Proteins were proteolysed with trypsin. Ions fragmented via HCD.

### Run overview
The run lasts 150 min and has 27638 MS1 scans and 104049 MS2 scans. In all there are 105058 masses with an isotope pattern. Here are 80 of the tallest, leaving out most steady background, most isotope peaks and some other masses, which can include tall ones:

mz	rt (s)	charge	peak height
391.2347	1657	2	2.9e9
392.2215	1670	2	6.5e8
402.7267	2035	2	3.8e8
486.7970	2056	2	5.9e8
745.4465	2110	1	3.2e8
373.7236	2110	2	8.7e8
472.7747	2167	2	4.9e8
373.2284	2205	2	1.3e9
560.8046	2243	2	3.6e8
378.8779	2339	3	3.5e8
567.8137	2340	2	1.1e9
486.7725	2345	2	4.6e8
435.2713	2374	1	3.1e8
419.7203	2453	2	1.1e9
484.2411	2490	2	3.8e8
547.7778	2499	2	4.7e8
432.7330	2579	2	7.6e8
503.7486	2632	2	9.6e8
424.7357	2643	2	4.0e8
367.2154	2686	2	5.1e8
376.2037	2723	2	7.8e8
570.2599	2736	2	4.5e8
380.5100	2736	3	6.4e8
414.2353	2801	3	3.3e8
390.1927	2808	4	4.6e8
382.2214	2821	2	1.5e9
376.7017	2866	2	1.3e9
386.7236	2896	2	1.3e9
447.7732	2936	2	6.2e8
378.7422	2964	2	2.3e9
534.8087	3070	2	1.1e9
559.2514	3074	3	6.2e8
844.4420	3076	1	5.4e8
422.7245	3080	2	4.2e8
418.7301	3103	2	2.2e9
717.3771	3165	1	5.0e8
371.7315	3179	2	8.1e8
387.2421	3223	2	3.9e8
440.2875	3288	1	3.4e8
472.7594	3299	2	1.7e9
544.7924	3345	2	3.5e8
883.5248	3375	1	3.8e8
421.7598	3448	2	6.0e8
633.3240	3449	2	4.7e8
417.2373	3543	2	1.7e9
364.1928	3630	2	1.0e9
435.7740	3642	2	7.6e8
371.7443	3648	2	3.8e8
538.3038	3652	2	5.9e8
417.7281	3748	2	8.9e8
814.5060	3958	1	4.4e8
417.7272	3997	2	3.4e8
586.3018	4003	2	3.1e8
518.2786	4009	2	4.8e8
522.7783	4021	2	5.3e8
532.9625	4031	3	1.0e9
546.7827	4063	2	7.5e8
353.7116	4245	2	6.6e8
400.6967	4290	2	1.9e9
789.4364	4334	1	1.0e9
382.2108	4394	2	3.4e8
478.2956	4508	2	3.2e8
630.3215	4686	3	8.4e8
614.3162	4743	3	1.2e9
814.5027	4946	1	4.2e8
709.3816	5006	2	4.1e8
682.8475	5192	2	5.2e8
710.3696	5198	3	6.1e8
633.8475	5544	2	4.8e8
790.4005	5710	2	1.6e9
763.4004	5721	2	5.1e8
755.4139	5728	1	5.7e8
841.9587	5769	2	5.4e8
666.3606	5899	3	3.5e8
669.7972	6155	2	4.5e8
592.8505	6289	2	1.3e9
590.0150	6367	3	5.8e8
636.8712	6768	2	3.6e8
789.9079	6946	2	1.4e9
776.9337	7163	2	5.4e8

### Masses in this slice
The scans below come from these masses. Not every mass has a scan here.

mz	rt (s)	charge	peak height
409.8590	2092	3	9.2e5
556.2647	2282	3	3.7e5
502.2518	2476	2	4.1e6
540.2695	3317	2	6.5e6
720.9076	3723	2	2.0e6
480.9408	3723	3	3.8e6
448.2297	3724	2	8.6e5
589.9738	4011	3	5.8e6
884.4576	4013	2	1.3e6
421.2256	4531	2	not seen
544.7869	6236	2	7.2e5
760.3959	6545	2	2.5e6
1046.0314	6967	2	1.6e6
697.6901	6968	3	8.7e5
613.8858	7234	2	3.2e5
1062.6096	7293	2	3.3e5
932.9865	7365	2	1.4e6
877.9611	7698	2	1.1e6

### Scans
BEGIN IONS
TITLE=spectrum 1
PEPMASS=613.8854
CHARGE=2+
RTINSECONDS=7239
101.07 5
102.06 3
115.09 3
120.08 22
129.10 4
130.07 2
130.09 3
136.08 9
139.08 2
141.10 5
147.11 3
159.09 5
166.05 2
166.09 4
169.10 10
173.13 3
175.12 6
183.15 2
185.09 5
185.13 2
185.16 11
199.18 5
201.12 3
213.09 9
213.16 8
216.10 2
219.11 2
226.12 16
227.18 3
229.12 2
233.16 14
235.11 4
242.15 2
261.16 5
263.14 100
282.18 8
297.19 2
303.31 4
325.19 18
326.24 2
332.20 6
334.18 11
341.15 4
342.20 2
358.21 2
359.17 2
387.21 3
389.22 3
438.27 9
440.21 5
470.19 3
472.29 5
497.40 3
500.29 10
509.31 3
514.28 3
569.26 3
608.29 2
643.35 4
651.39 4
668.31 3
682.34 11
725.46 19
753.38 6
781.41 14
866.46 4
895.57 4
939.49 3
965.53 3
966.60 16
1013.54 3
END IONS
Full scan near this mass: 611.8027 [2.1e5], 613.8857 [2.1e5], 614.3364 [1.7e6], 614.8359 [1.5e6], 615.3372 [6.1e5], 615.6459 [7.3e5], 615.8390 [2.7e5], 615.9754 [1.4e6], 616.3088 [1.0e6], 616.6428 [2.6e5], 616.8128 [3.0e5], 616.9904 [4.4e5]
Ion assignments: 175.12 (y1 +R), 725.46 (y6), 895.57 (y8 +GI), 966.60 (y9 +A), 261.16 (b2 +FI), 332.20 (b3 +A), 389.22 (b4 +G), 233.16 (a2), 120.08 (Imm-F)
Sequence: FIAGIPINLLR
How sure: possible

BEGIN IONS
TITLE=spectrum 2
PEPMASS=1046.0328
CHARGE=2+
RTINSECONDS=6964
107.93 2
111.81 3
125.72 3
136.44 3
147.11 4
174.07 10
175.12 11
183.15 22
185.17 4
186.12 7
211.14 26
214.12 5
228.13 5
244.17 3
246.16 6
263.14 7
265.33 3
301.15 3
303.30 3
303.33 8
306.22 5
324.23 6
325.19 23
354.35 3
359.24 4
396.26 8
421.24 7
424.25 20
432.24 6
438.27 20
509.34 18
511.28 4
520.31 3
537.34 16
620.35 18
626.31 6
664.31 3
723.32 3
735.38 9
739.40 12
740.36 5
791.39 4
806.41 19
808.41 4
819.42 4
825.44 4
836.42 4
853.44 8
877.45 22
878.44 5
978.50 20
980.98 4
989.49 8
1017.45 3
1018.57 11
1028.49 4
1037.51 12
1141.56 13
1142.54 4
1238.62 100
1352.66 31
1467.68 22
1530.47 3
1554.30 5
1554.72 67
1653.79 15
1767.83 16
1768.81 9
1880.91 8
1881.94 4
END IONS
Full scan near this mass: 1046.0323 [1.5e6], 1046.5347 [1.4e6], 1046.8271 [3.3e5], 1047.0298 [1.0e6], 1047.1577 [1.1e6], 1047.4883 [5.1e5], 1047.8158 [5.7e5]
Ion assignments: 175.12 (y1 +R), 246.16 (y2 +A), 359.24 (y3 +L), 620.35 (y5 +NF), 735.38 (y6 +D), 806.41 (y7 +A), 877.45 (y8 +A), 978.50 (y9 +T), 1141.56 (y10 +Y), 1238.62 (y11 +P), 1352.66 (y12 +N), 1467.68 (y13 +D), 1554.72 (y14 +S), 1653.79 (y15 +V), 1767.83 (y16 +N), 1880.91 (y17 +I), 989.49 (y18 2+ +P), 211.14 (b2 +LP), 324.23 (b3 +I), 438.27 (b4 +N), 537.34 (b5 +V), 739.40 (b7 +SD), 853.44 (b8 +N), 306.22 (b3-H2O), 421.24 (b4-NH3), 520.31 (b5-NH3), 836.42 (b8-NH3), 183.15 (a2), 509.34 (a5), 825.44 (a8), 1037.51 (precursor-NH3 2+), 186.12 (int(NV-CO)), 214.12 (int(NV)), 228.13 (int(IN)), 325.19 (int(PIN)), 424.25 (int(PINV))
Sequence: LPINVSDNPYTAADNFLAR
How sure: confident

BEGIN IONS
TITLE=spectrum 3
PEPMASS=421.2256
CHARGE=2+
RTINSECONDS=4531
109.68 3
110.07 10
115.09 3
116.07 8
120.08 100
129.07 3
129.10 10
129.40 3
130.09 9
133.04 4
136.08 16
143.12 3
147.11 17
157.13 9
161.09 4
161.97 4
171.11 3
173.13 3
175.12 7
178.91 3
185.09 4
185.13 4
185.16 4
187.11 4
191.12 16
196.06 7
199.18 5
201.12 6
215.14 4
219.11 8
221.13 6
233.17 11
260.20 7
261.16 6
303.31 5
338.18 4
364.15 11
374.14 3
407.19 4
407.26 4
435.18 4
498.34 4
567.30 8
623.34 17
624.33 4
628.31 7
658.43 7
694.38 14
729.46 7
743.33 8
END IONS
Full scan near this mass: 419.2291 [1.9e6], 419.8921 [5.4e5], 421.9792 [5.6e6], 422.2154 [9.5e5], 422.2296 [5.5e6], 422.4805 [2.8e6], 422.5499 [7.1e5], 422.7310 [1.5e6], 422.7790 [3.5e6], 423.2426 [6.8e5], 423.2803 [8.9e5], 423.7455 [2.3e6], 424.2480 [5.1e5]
Ion assignments: 147.11 (y1 +K), 260.20 (y2 +I), 407.26 (y3 +F), 623.34 (y5 +TD), 694.38 (y6 +A), 219.11 (b2 +FA), 435.18 (b4 +TD), 129.10 (y1-H2O), 130.09 (y1-NH3), 191.12 (a2), 407.19 (a4), 233.17 (int(FI-CO)), 261.16 (int(FI)), 364.15 (int(TDF)), 120.08 (Imm-F)
Sequence: FATDFIK
How sure: probable

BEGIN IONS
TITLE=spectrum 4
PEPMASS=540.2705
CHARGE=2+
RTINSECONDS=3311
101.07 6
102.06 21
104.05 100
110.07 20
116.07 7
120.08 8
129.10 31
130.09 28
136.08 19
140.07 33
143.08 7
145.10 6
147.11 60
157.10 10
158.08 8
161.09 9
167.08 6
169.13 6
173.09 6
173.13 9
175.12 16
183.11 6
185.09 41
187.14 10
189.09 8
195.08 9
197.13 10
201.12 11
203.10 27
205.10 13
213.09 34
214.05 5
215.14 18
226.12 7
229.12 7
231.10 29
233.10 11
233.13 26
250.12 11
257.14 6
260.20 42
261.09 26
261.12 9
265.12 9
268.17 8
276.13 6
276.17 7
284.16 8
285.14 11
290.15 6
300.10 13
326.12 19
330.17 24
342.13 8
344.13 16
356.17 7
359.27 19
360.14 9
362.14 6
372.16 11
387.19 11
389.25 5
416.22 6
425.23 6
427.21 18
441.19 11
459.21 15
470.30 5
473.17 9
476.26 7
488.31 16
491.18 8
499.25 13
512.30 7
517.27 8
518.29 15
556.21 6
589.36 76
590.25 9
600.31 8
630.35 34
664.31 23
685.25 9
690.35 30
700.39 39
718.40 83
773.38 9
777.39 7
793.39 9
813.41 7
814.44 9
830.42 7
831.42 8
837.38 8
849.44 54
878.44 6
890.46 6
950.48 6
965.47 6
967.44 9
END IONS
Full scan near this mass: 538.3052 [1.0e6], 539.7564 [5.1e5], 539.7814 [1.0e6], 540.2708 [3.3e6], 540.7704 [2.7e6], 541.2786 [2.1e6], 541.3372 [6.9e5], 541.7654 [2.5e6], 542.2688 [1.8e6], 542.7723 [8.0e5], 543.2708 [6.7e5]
Ion assignments: 147.11 (y1 +K), 260.20 (y2 +I), 359.27 (y3 +V), 488.31 (y4 +E), 589.36 (y5 +T), 718.40 (y6 +E), 849.44 (y7 +M), 425.23 (y7 2+), 950.48 (y8 +T), 231.10 (b2 +ET), 362.14 (b3 +M), 491.18 (b4 +E), 129.10 (y1-H2O), 130.09 (y1-NH3), 470.30 (y4-H2O), 700.39 (y6-H2O), 416.22 (y7-H2O 2+), 213.09 (b2-H2O), 344.13 (b3-H2O), 473.17 (b4-H2O), 102.06 (a1), 203.10 (a2), 201.12 (int(EV-CO)), 205.10 (int(TM-CO)), 229.12 (int(EV)), 233.10 (int(TM)), 261.09 (int(ME)), 330.17 (int(TEV)), 342.13 (int(ETE-H2O)), 360.14 (int(ETE)), 459.21 (int(ETEV)), 104.05 (Imm-M)
Sequence: ETMETEVIK
How sure: confident

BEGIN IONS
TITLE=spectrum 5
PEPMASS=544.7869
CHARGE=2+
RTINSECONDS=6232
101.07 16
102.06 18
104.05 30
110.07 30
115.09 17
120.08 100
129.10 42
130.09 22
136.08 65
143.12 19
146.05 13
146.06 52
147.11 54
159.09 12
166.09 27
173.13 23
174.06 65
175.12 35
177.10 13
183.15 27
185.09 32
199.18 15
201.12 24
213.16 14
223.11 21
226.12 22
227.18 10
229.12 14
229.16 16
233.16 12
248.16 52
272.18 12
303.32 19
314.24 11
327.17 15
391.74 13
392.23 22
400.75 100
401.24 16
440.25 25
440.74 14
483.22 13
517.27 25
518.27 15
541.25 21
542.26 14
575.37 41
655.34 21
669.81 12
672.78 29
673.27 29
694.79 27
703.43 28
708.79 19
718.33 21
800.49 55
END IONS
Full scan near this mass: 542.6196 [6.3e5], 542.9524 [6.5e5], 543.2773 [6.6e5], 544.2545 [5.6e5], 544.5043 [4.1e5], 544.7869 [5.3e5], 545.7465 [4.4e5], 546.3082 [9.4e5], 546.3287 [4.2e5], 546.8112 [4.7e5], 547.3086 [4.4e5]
Ion assignments: 147.11 (y1 +K), 248.16 (y2 +T), 575.37 (y5 +TLI), 703.43 (y6 +Q), 800.49 (y7 +P), 400.75 (y7 2+), 174.06 (b1 +[+42.0106]-M), 129.10 (y1-H2O), 130.09 (y1-NH3), 229.16 (y4-NH3 2+), 391.74 (y7-H2O 2+), 392.23 (y7-NH3 2+), 146.06 (a1), 327.17 (int(PQT)), 440.25 (int(PQTL)), 101.07 (Imm-Q), 104.05 (Imm-M)
Sequence: [+42.0106]-MDPQTLITK
How sure: confident

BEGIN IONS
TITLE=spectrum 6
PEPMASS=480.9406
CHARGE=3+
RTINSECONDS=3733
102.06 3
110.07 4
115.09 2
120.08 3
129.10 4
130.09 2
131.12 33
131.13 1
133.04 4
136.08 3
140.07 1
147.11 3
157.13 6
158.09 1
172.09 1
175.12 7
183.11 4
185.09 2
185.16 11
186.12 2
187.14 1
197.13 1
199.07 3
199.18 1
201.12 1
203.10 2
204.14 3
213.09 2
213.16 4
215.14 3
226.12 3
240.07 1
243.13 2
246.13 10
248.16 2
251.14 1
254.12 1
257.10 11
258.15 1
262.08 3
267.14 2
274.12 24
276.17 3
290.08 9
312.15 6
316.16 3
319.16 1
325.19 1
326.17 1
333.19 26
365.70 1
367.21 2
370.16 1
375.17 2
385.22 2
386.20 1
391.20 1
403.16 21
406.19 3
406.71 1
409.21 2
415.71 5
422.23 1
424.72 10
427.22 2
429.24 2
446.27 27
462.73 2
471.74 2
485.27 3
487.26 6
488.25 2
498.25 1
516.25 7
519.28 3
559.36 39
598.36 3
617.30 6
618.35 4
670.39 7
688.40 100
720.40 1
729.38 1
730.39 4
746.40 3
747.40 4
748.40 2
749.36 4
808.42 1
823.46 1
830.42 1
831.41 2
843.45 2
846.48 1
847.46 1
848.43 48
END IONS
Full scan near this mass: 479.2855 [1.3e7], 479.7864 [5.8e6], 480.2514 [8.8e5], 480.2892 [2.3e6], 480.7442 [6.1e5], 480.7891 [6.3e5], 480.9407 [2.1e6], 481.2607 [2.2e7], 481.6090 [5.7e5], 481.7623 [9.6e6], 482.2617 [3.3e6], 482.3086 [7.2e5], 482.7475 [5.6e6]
Ion assignments: 147.11 (y1 +K), 204.14 (y2 +G), 319.16 (y3 +D), 406.19 (y4 +S), 519.28 (y5 +I), 618.35 (y6 +V), 746.40 (y7 +Q), 843.45 (y8 +P), 422.23 (y8 2+), 258.15 (b2 +KE), 386.20 (b3 +Q), 485.27 (b4 +V), 598.36 (b5 +I), 823.46 (b7 +PQ), 129.10 (y1-H2O), 130.09 (y1-NH3), 186.12 (y2-H2O), 251.14 (y5-H2O 2+), 729.38 (y7-NH3), 185.09 (b3-NH3 2+), 102.06 (Imm-E)
Sequence: KEQVIPQVISDGK
How sure: probable
Likely also present: LC[+57.0215]ELIGTR, charge 2, m/z 481.26; its peaks: 175.12 (y1), 274.12 (b2), 276.17 (y2), 333.19 (y3), 403.16 (b3), 446.27 (y4), 559.36 (y5), 688.40 (y6), 848.43 (y7)

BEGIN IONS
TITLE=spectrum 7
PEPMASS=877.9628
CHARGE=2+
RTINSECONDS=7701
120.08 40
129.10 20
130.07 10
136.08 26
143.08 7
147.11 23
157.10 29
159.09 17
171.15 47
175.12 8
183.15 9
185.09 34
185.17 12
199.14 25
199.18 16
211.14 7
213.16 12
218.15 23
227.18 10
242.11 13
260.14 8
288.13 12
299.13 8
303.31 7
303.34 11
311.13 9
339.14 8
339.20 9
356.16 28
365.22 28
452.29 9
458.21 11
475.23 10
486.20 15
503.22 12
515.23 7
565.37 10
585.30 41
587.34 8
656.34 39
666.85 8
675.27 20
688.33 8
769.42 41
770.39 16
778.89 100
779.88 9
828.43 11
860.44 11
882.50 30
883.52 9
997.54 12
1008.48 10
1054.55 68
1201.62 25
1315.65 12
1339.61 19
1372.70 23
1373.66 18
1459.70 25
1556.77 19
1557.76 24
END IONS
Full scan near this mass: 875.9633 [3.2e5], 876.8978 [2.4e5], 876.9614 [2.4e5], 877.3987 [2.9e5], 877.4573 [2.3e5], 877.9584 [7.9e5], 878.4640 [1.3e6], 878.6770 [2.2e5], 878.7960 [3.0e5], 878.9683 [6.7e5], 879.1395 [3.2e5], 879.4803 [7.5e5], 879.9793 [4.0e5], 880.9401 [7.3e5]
Ion assignments: 147.11 (y1 +K), 218.15 (y2 +A), 365.22 (y3 +F), 585.30 (y5 +GY), 656.34 (y6 +A), 769.42 (y7 +L), 882.50 (y8 +I), 997.54 (y9 +D), 1054.55 (y10 +G), 1201.62 (y11 +F), 1315.65 (y12 +N), 1372.70 (y13 +G), 1459.70 (y14 +S), 1556.77 (y15 +P), 778.89 (y15 2+), 828.43 (y16 2+ +V), 199.14 (b2 +VV), 129.10 (y1-H2O), 770.39 (y15-NH3 2+), 1373.66 (b14-NH3), 171.15 (a2), 157.10 (int(PS-CO)), 185.09 (int(PS)), 199.18 (int(IL-CO)), 227.18 (int(IL)), 242.11 (int(PSG)), 356.16 (int(PSGN)), 503.22 (int(PSGNF)), 120.08 (Imm-F), 136.08 (Imm-Y), 1557.76 (y15 isotope)
Sequence: VVPSGNFGDILAGYFAK
How sure: confident

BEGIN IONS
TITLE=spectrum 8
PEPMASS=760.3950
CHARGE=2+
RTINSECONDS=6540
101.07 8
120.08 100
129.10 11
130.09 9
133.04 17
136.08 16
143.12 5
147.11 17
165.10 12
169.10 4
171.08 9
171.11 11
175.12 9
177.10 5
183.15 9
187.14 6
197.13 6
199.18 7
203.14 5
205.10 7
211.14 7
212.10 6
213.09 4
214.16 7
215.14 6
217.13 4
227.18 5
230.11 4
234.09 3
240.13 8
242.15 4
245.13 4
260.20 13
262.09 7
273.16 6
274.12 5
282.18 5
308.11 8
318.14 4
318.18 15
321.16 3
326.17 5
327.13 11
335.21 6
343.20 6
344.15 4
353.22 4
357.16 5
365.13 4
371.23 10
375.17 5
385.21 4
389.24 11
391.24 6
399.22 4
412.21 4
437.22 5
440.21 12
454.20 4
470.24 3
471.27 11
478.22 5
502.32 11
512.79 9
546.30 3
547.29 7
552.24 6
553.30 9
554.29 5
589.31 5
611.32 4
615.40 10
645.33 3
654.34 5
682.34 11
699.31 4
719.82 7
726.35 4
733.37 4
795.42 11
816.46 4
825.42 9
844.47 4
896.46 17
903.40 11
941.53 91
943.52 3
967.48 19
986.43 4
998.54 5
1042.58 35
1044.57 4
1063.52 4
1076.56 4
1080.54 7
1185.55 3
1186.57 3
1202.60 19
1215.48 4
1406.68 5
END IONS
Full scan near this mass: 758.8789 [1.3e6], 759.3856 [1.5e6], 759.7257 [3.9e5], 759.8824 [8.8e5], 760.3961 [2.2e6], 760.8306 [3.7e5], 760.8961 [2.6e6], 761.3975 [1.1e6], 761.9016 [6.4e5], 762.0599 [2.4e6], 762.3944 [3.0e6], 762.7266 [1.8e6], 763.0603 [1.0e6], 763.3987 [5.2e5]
Ion assignments: 147.11 (y1 +K), 260.20 (y2 +L), 389.24 (y3 +E), 502.32 (y4 +I), 615.40 (y5 +I), 844.47 (y7 +ND), 941.53 (y8 +P), 471.27 (y8 2+), 1042.58 (y9 +T), 1202.60 (y10 +C[+57.0215]), 1406.68 (y12 +GF), 171.11 (b2 +LG), 318.18 (b3 +F), 129.10 (y1-H2O), 130.09 (y1-NH3), 371.23 (y3-H2O), 512.79 (y9-H2O 2+), 143.12 (a2), 177.10 (int(GF-CO)), 199.18 (int(II-CO)), 205.10 (int(GF)), 212.10 (int(PN)), 227.18 (int(II)), 234.09 (int(C[+57.0215]T-CO)), 262.09 (int(C[+57.0215]T)), 308.11 (int(FC[+57.0215])), 327.13 (int(PND)), 365.13 (int(GFC[+57.0215])), 440.21 (int(PNDI)), 682.34 (int(PNDIIE)), 120.08 (Imm-F), 133.04 (Imm-C(cam))
Sequence: LGFC[+57.0215]TPNDIIELK
How sure: confident

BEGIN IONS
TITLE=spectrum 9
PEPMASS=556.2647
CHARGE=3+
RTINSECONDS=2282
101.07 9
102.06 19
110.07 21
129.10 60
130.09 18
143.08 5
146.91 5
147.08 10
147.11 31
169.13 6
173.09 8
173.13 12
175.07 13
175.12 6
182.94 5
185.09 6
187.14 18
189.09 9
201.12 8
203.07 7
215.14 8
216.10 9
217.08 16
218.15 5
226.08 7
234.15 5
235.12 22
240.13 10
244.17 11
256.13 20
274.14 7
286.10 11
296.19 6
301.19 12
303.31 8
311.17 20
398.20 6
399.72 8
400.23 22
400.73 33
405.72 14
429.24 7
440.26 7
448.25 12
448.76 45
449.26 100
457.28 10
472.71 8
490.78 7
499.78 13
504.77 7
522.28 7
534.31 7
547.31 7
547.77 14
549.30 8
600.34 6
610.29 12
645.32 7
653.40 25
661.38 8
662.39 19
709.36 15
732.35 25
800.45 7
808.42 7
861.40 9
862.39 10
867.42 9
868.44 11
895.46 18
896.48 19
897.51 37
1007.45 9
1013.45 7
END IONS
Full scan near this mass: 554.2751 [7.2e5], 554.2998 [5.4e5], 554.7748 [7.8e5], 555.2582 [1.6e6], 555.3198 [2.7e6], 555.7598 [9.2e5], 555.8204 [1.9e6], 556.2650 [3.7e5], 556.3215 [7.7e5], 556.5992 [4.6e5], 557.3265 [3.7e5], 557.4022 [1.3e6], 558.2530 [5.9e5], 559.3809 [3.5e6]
Ion assignments: 147.11 (y1 +K), 244.17 (y2 +P), 301.19 (y3 +G), 429.24 (y4 +Q), 645.32 (y6 +SE), 732.35 (y7 +S), 861.40 (y8 +E), 175.07 (b2 +SS), 274.14 (b3 +V), 129.10 (y1-H2O), 130.09 (y1-NH3), 472.71 (y9-H2O 2+), 256.13 (b3-H2O), 147.08 (a2), 101.07 (Imm-Q), 102.06 (Imm-E)
Sequence: SSVATTASTESSEQGPK
How sure: confident

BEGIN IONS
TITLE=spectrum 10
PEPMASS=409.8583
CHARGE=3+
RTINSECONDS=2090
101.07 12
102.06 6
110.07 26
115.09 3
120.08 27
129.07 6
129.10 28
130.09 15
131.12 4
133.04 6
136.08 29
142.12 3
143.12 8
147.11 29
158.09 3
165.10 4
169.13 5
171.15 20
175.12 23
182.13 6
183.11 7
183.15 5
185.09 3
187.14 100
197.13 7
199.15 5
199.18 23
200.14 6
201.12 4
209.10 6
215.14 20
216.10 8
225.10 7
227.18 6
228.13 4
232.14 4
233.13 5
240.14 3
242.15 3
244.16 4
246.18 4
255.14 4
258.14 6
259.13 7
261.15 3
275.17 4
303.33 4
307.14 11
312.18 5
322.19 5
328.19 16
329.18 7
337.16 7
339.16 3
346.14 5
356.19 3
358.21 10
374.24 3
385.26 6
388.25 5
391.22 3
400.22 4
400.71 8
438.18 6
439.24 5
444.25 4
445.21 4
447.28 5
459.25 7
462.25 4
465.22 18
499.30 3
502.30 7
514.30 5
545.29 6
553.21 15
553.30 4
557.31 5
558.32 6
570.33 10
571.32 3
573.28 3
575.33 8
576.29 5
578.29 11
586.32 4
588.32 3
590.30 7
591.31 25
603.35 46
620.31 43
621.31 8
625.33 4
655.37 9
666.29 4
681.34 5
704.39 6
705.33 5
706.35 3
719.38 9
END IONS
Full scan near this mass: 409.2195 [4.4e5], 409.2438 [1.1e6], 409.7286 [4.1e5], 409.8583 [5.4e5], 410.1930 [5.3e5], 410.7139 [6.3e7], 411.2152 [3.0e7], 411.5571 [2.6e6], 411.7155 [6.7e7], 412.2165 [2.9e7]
Ion assignments: 147.11 (y1 +K), 307.14 (y2 +C[+57.0215]), 438.18 (y3 +M), 553.21 (y4 +D), 666.29 (y5 +L), 209.10 (b2 +AH), 337.16 (b3 +Q), 465.22 (b4 +Q), 129.10 (y1-H2O), 130.09 (y1-NH3), 329.18 (b6-H2O 2+), 101.07 (Imm-Q), 110.07 (Imm-H), 133.04 (Imm-C(cam))
Sequence: AHQQPLDMC[+57.0215]K
How sure: confident

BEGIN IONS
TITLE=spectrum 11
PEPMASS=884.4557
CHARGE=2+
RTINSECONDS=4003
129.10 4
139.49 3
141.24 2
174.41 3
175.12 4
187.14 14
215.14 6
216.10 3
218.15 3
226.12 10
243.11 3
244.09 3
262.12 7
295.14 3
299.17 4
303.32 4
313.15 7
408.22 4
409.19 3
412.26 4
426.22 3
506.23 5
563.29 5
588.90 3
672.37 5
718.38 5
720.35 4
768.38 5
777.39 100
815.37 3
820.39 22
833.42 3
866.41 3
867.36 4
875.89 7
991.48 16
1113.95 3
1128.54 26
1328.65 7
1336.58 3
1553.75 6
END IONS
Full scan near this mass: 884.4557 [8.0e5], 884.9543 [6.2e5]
Ion assignments: 218.15 (y2 +AK), 506.23 (y4 +C[+57.0215]Q), 718.38 (y6 +VL), 833.42 (y7 +D), 991.48 (y9 +GT), 1128.54 (y10 +H), 1328.65 (y12 +SI), 1553.75 (y14 +PQ), 777.39 (y14 2+), 215.14 (b2 +TI), 129.10 (y1-H2O), 720.35 (y13-NH3 2+), 768.38 (y14-H2O 2+), 187.14 (a2), 216.10 (int(QS)), 226.12 (int(PQ)), 295.14 (int(PQS-H2O)), 313.15 (int(PQS)), 563.29 (int(PQSIH))
Sequence: TIPQSIHGTDVLC[+57.0215]QAK
How sure: confident

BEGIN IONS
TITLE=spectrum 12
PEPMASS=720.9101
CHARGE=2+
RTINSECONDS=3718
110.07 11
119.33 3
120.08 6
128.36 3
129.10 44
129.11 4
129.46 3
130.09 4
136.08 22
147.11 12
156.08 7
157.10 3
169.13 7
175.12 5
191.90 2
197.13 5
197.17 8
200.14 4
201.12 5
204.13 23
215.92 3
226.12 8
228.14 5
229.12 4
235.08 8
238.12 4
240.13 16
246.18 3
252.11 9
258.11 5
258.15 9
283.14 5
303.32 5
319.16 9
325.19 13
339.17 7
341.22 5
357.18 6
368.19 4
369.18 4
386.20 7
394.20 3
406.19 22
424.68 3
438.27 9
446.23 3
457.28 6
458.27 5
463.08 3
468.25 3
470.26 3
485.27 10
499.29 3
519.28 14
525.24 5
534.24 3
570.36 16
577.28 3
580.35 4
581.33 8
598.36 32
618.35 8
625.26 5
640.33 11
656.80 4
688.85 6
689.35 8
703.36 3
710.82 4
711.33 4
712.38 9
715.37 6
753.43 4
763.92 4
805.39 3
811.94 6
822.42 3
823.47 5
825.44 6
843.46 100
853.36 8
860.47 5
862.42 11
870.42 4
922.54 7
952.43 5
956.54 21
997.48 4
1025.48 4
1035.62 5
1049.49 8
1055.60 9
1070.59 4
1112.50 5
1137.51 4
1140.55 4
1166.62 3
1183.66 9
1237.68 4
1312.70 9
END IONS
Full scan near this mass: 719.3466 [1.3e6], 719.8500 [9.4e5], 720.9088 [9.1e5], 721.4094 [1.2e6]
The same neutral mass as scan 6, in a different charge state and at about the same time. Recurring here: that scan's b7, y1, y2, y3, y4, y5, y6 and y8.
Ion assignments: 147.11 (y1 +K), 204.13 (y2 +G), 319.16 (y3 +D), 406.19 (y4 +S), 519.28 (y5 +I), 618.35 (y6 +V), 843.46 (y8 +PQ), 956.54 (y9 +I), 1055.60 (y10 +V), 1183.66 (y11 +Q), 1312.70 (y12 +E), 258.15 (b2 +KE), 386.20 (b3 +Q), 485.27 (b4 +V), 598.36 (b5 +I), 823.47 (b7 +PQ), 922.54 (b8 +V), 1035.62 (b9 +I), 1237.68 (b11 +SD), 129.10 (y1-H2O), 130.09 (y1-NH3), 825.44 (y8-H2O), 470.26 (y9-NH3 2+), 240.13 (b2-H2O), 368.19 (b3-H2O), 369.18 (b3-NH3), 468.25 (b4-NH3), 580.35 (b5-H2O), 581.33 (b5-NH3), 570.36 (a5), 200.14 (int(QV-CO)), 201.12 (int(IS)), 226.12 (int(PQ)), 228.14 (int(QV)), 325.19 (int(PQV)), 339.17 (int(EQV-H2O)), 341.22 (int(QVI)), 357.18 (int(EQV)), 438.27 (int(QVIP)), 640.33 (int(PQVISD))
Sequence: KEQVIPQVISDGK
How sure: confident

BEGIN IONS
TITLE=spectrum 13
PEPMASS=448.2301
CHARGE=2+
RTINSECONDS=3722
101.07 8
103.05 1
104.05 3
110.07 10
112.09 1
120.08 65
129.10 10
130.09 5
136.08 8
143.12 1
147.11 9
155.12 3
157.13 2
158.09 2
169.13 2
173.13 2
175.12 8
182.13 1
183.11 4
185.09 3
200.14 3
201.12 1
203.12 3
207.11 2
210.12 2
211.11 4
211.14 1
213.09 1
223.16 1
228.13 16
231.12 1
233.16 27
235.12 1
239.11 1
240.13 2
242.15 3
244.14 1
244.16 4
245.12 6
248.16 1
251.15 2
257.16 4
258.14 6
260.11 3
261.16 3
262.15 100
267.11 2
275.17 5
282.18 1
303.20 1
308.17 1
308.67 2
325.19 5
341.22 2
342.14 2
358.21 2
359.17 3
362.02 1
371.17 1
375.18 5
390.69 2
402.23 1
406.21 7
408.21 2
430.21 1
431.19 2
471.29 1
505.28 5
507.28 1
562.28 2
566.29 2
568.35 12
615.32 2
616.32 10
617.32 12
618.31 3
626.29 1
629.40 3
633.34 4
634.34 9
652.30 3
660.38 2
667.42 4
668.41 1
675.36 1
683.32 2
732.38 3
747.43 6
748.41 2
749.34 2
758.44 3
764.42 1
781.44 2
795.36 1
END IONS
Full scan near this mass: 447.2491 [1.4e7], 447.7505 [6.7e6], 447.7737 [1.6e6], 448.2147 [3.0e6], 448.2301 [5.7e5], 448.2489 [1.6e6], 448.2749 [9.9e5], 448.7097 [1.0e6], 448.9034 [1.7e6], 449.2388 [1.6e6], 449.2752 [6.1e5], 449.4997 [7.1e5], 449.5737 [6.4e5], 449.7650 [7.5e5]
Ion assignments: none made
Sequence: no peptide assigned

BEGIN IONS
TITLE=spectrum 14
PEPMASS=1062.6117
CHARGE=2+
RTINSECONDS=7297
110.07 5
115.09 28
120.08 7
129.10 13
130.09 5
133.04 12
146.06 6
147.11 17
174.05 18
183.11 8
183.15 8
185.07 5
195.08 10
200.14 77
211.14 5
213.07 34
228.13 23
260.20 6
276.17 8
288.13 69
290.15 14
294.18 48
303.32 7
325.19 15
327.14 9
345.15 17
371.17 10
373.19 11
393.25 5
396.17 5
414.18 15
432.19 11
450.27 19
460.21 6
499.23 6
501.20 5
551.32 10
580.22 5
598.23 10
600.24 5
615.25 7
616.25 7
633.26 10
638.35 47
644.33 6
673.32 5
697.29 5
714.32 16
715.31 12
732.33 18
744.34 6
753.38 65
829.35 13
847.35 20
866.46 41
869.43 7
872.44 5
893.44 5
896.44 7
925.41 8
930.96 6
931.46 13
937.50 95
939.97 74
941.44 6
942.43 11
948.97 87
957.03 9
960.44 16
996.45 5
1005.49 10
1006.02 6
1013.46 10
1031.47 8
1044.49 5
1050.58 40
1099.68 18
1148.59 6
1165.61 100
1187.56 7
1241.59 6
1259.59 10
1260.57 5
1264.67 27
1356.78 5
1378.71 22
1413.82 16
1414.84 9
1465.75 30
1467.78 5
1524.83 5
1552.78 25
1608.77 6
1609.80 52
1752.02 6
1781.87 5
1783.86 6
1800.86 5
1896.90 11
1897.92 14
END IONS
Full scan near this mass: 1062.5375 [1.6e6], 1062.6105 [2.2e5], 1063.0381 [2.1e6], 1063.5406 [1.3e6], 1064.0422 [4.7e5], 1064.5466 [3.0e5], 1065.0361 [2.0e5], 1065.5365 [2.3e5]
Ion assignments: 147.11 (y1 +K), 260.20 (y2 +L), 1099.68 (y10), 1413.82 (y14), 1752.02 (y17 +PIQ), 373.19 (b3 +IVC[+57.0215]), 129.10 (y1-H2O), 130.09 (y1-NH3), 133.04 (Imm-C(cam))
Sequence: IVC[+57.0215]PIQGGSLPNLSTTLILK
How sure: unlikely

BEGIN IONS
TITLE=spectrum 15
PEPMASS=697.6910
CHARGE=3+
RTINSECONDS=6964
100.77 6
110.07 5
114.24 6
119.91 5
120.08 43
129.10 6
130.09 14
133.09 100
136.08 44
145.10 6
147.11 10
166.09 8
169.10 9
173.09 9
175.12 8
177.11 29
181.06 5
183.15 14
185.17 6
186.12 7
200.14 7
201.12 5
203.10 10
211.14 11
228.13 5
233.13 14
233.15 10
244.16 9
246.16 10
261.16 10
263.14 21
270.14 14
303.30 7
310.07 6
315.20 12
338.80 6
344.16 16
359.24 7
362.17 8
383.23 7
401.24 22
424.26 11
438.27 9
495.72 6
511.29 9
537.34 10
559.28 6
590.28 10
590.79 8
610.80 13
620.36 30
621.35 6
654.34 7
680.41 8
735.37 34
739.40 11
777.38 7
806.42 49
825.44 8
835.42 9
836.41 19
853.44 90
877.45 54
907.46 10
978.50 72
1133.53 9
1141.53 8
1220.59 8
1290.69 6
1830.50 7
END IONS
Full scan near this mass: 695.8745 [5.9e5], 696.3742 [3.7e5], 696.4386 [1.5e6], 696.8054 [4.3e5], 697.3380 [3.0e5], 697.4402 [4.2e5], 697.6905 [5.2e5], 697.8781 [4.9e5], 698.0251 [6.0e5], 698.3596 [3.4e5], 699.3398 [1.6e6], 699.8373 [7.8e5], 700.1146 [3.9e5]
Same neutral mass as scan 2, in a different charge state and at about the same time. Shared peaks include scan 2's y1, y2, y3, y5, y6, y7, y8 and y9.
Ion assignments: 175.12 (y1 +R), 246.16 (y2 +A), 359.24 (y3 +L), 620.36 (y5 +NF), 735.37 (y6 +D), 806.42 (y7 +A), 877.45 (y8 +A), 978.50 (y9 +T), 211.14 (b2 +LP), 438.27 (b4 +IN), 537.34 (b5 +V), 739.40 (b7 +SD), 853.44 (b8 +N), 1220.59 (y11-H2O), 610.80 (y11-H2O 2+), 835.42 (b8-H2O), 836.41 (b8-NH3), 183.15 (a2), 825.44 (a8), 145.10 (int(TA-CO)), 173.09 (int(TA)), 200.14 (int(IN-CO)), 228.13 (int(IN)), 261.16 (int(FL)), 344.16 (int(PYT-H2O)), 362.17 (int(PYT)), 424.26 (int(PINV)), 120.08 (Imm-F), 136.08 (Imm-Y)
Sequence: LPINVSDNPYTAADNFLAR
How sure: confident

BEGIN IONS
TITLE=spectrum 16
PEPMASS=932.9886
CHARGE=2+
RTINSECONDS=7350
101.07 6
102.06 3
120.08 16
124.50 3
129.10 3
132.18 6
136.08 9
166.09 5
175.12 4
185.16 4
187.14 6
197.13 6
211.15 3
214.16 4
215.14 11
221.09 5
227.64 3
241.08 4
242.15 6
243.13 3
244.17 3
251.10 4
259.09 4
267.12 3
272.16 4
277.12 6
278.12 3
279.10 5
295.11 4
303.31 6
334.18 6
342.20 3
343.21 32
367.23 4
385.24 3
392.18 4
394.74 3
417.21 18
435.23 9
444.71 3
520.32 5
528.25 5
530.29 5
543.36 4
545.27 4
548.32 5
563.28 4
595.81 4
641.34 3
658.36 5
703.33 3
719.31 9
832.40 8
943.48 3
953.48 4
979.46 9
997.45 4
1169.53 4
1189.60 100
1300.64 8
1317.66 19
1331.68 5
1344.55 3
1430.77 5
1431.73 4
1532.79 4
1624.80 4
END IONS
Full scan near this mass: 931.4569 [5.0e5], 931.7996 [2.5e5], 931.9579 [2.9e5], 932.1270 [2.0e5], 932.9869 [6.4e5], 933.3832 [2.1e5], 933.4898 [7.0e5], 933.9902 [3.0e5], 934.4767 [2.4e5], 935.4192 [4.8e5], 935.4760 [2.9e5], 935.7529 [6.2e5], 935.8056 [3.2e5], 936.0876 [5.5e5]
Ion assignments: 175.12 (y1 +R), 343.21 (y3 +PA), 719.31 (y6 +TC[+57.0215]D), 832.40 (y7 +I), 979.46 (y8 +F), 1189.60 (y10 +PL), 1317.66 (y11 +Q), 221.09 (b2 +YG), 334.18 (b3 +I), 435.23 (b4 +T), 548.32 (b5 +L), 1300.64 (y11-NH3), 417.21 (b4-H2O), 530.29 (b5-H2O), 658.36 (b6-H2O), 187.14 (int(IT-CO)), 197.13 (int(IT-H2O)), 211.15 (int(PL)), 214.16 (int(LQ-CO)), 215.14 (int(IT)), 242.15 (int(LQ)), 272.16 (int(GIT)), 385.24 (int(GITL)), 101.07 (Imm-Q), 120.08 (Imm-F), 136.08 (Imm-Y)
Sequence: YGITLQPLFITC[+57.0215]DPAR
How sure: confident

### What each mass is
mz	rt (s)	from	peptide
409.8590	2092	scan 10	AHQQPLDMC[+57.0215]K
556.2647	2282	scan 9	SSVATTASTESSEQGPK
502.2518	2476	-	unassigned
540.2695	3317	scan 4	ETMETEVIK
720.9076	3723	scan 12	KEQVIPQVISDGK
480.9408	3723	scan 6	KEQVIPQVISDGK
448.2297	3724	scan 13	unassigned
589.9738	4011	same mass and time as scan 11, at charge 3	TIPQSIHGTDVLC[+57.0215]QAK
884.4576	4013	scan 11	TIPQSIHGTDVLC[+57.0215]QAK
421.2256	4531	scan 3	FATDFIK
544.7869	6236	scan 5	[+42.0106]-MDPQTLITK
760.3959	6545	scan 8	LGFC[+57.0215]TPNDIIELK
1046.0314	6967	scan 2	LPINVSDNPYTAADNFLAR
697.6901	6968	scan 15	LPINVSDNPYTAADNFLAR
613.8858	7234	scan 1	FIAGIPINLLR (uncertain)
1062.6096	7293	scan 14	IVC[+57.0215]PIQGGSLPNLSTTLILK (only a guess)
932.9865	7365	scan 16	YGITLQPLFITC[+57.0215]DPAR
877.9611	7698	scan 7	VVPSGNFGDILAGYFAK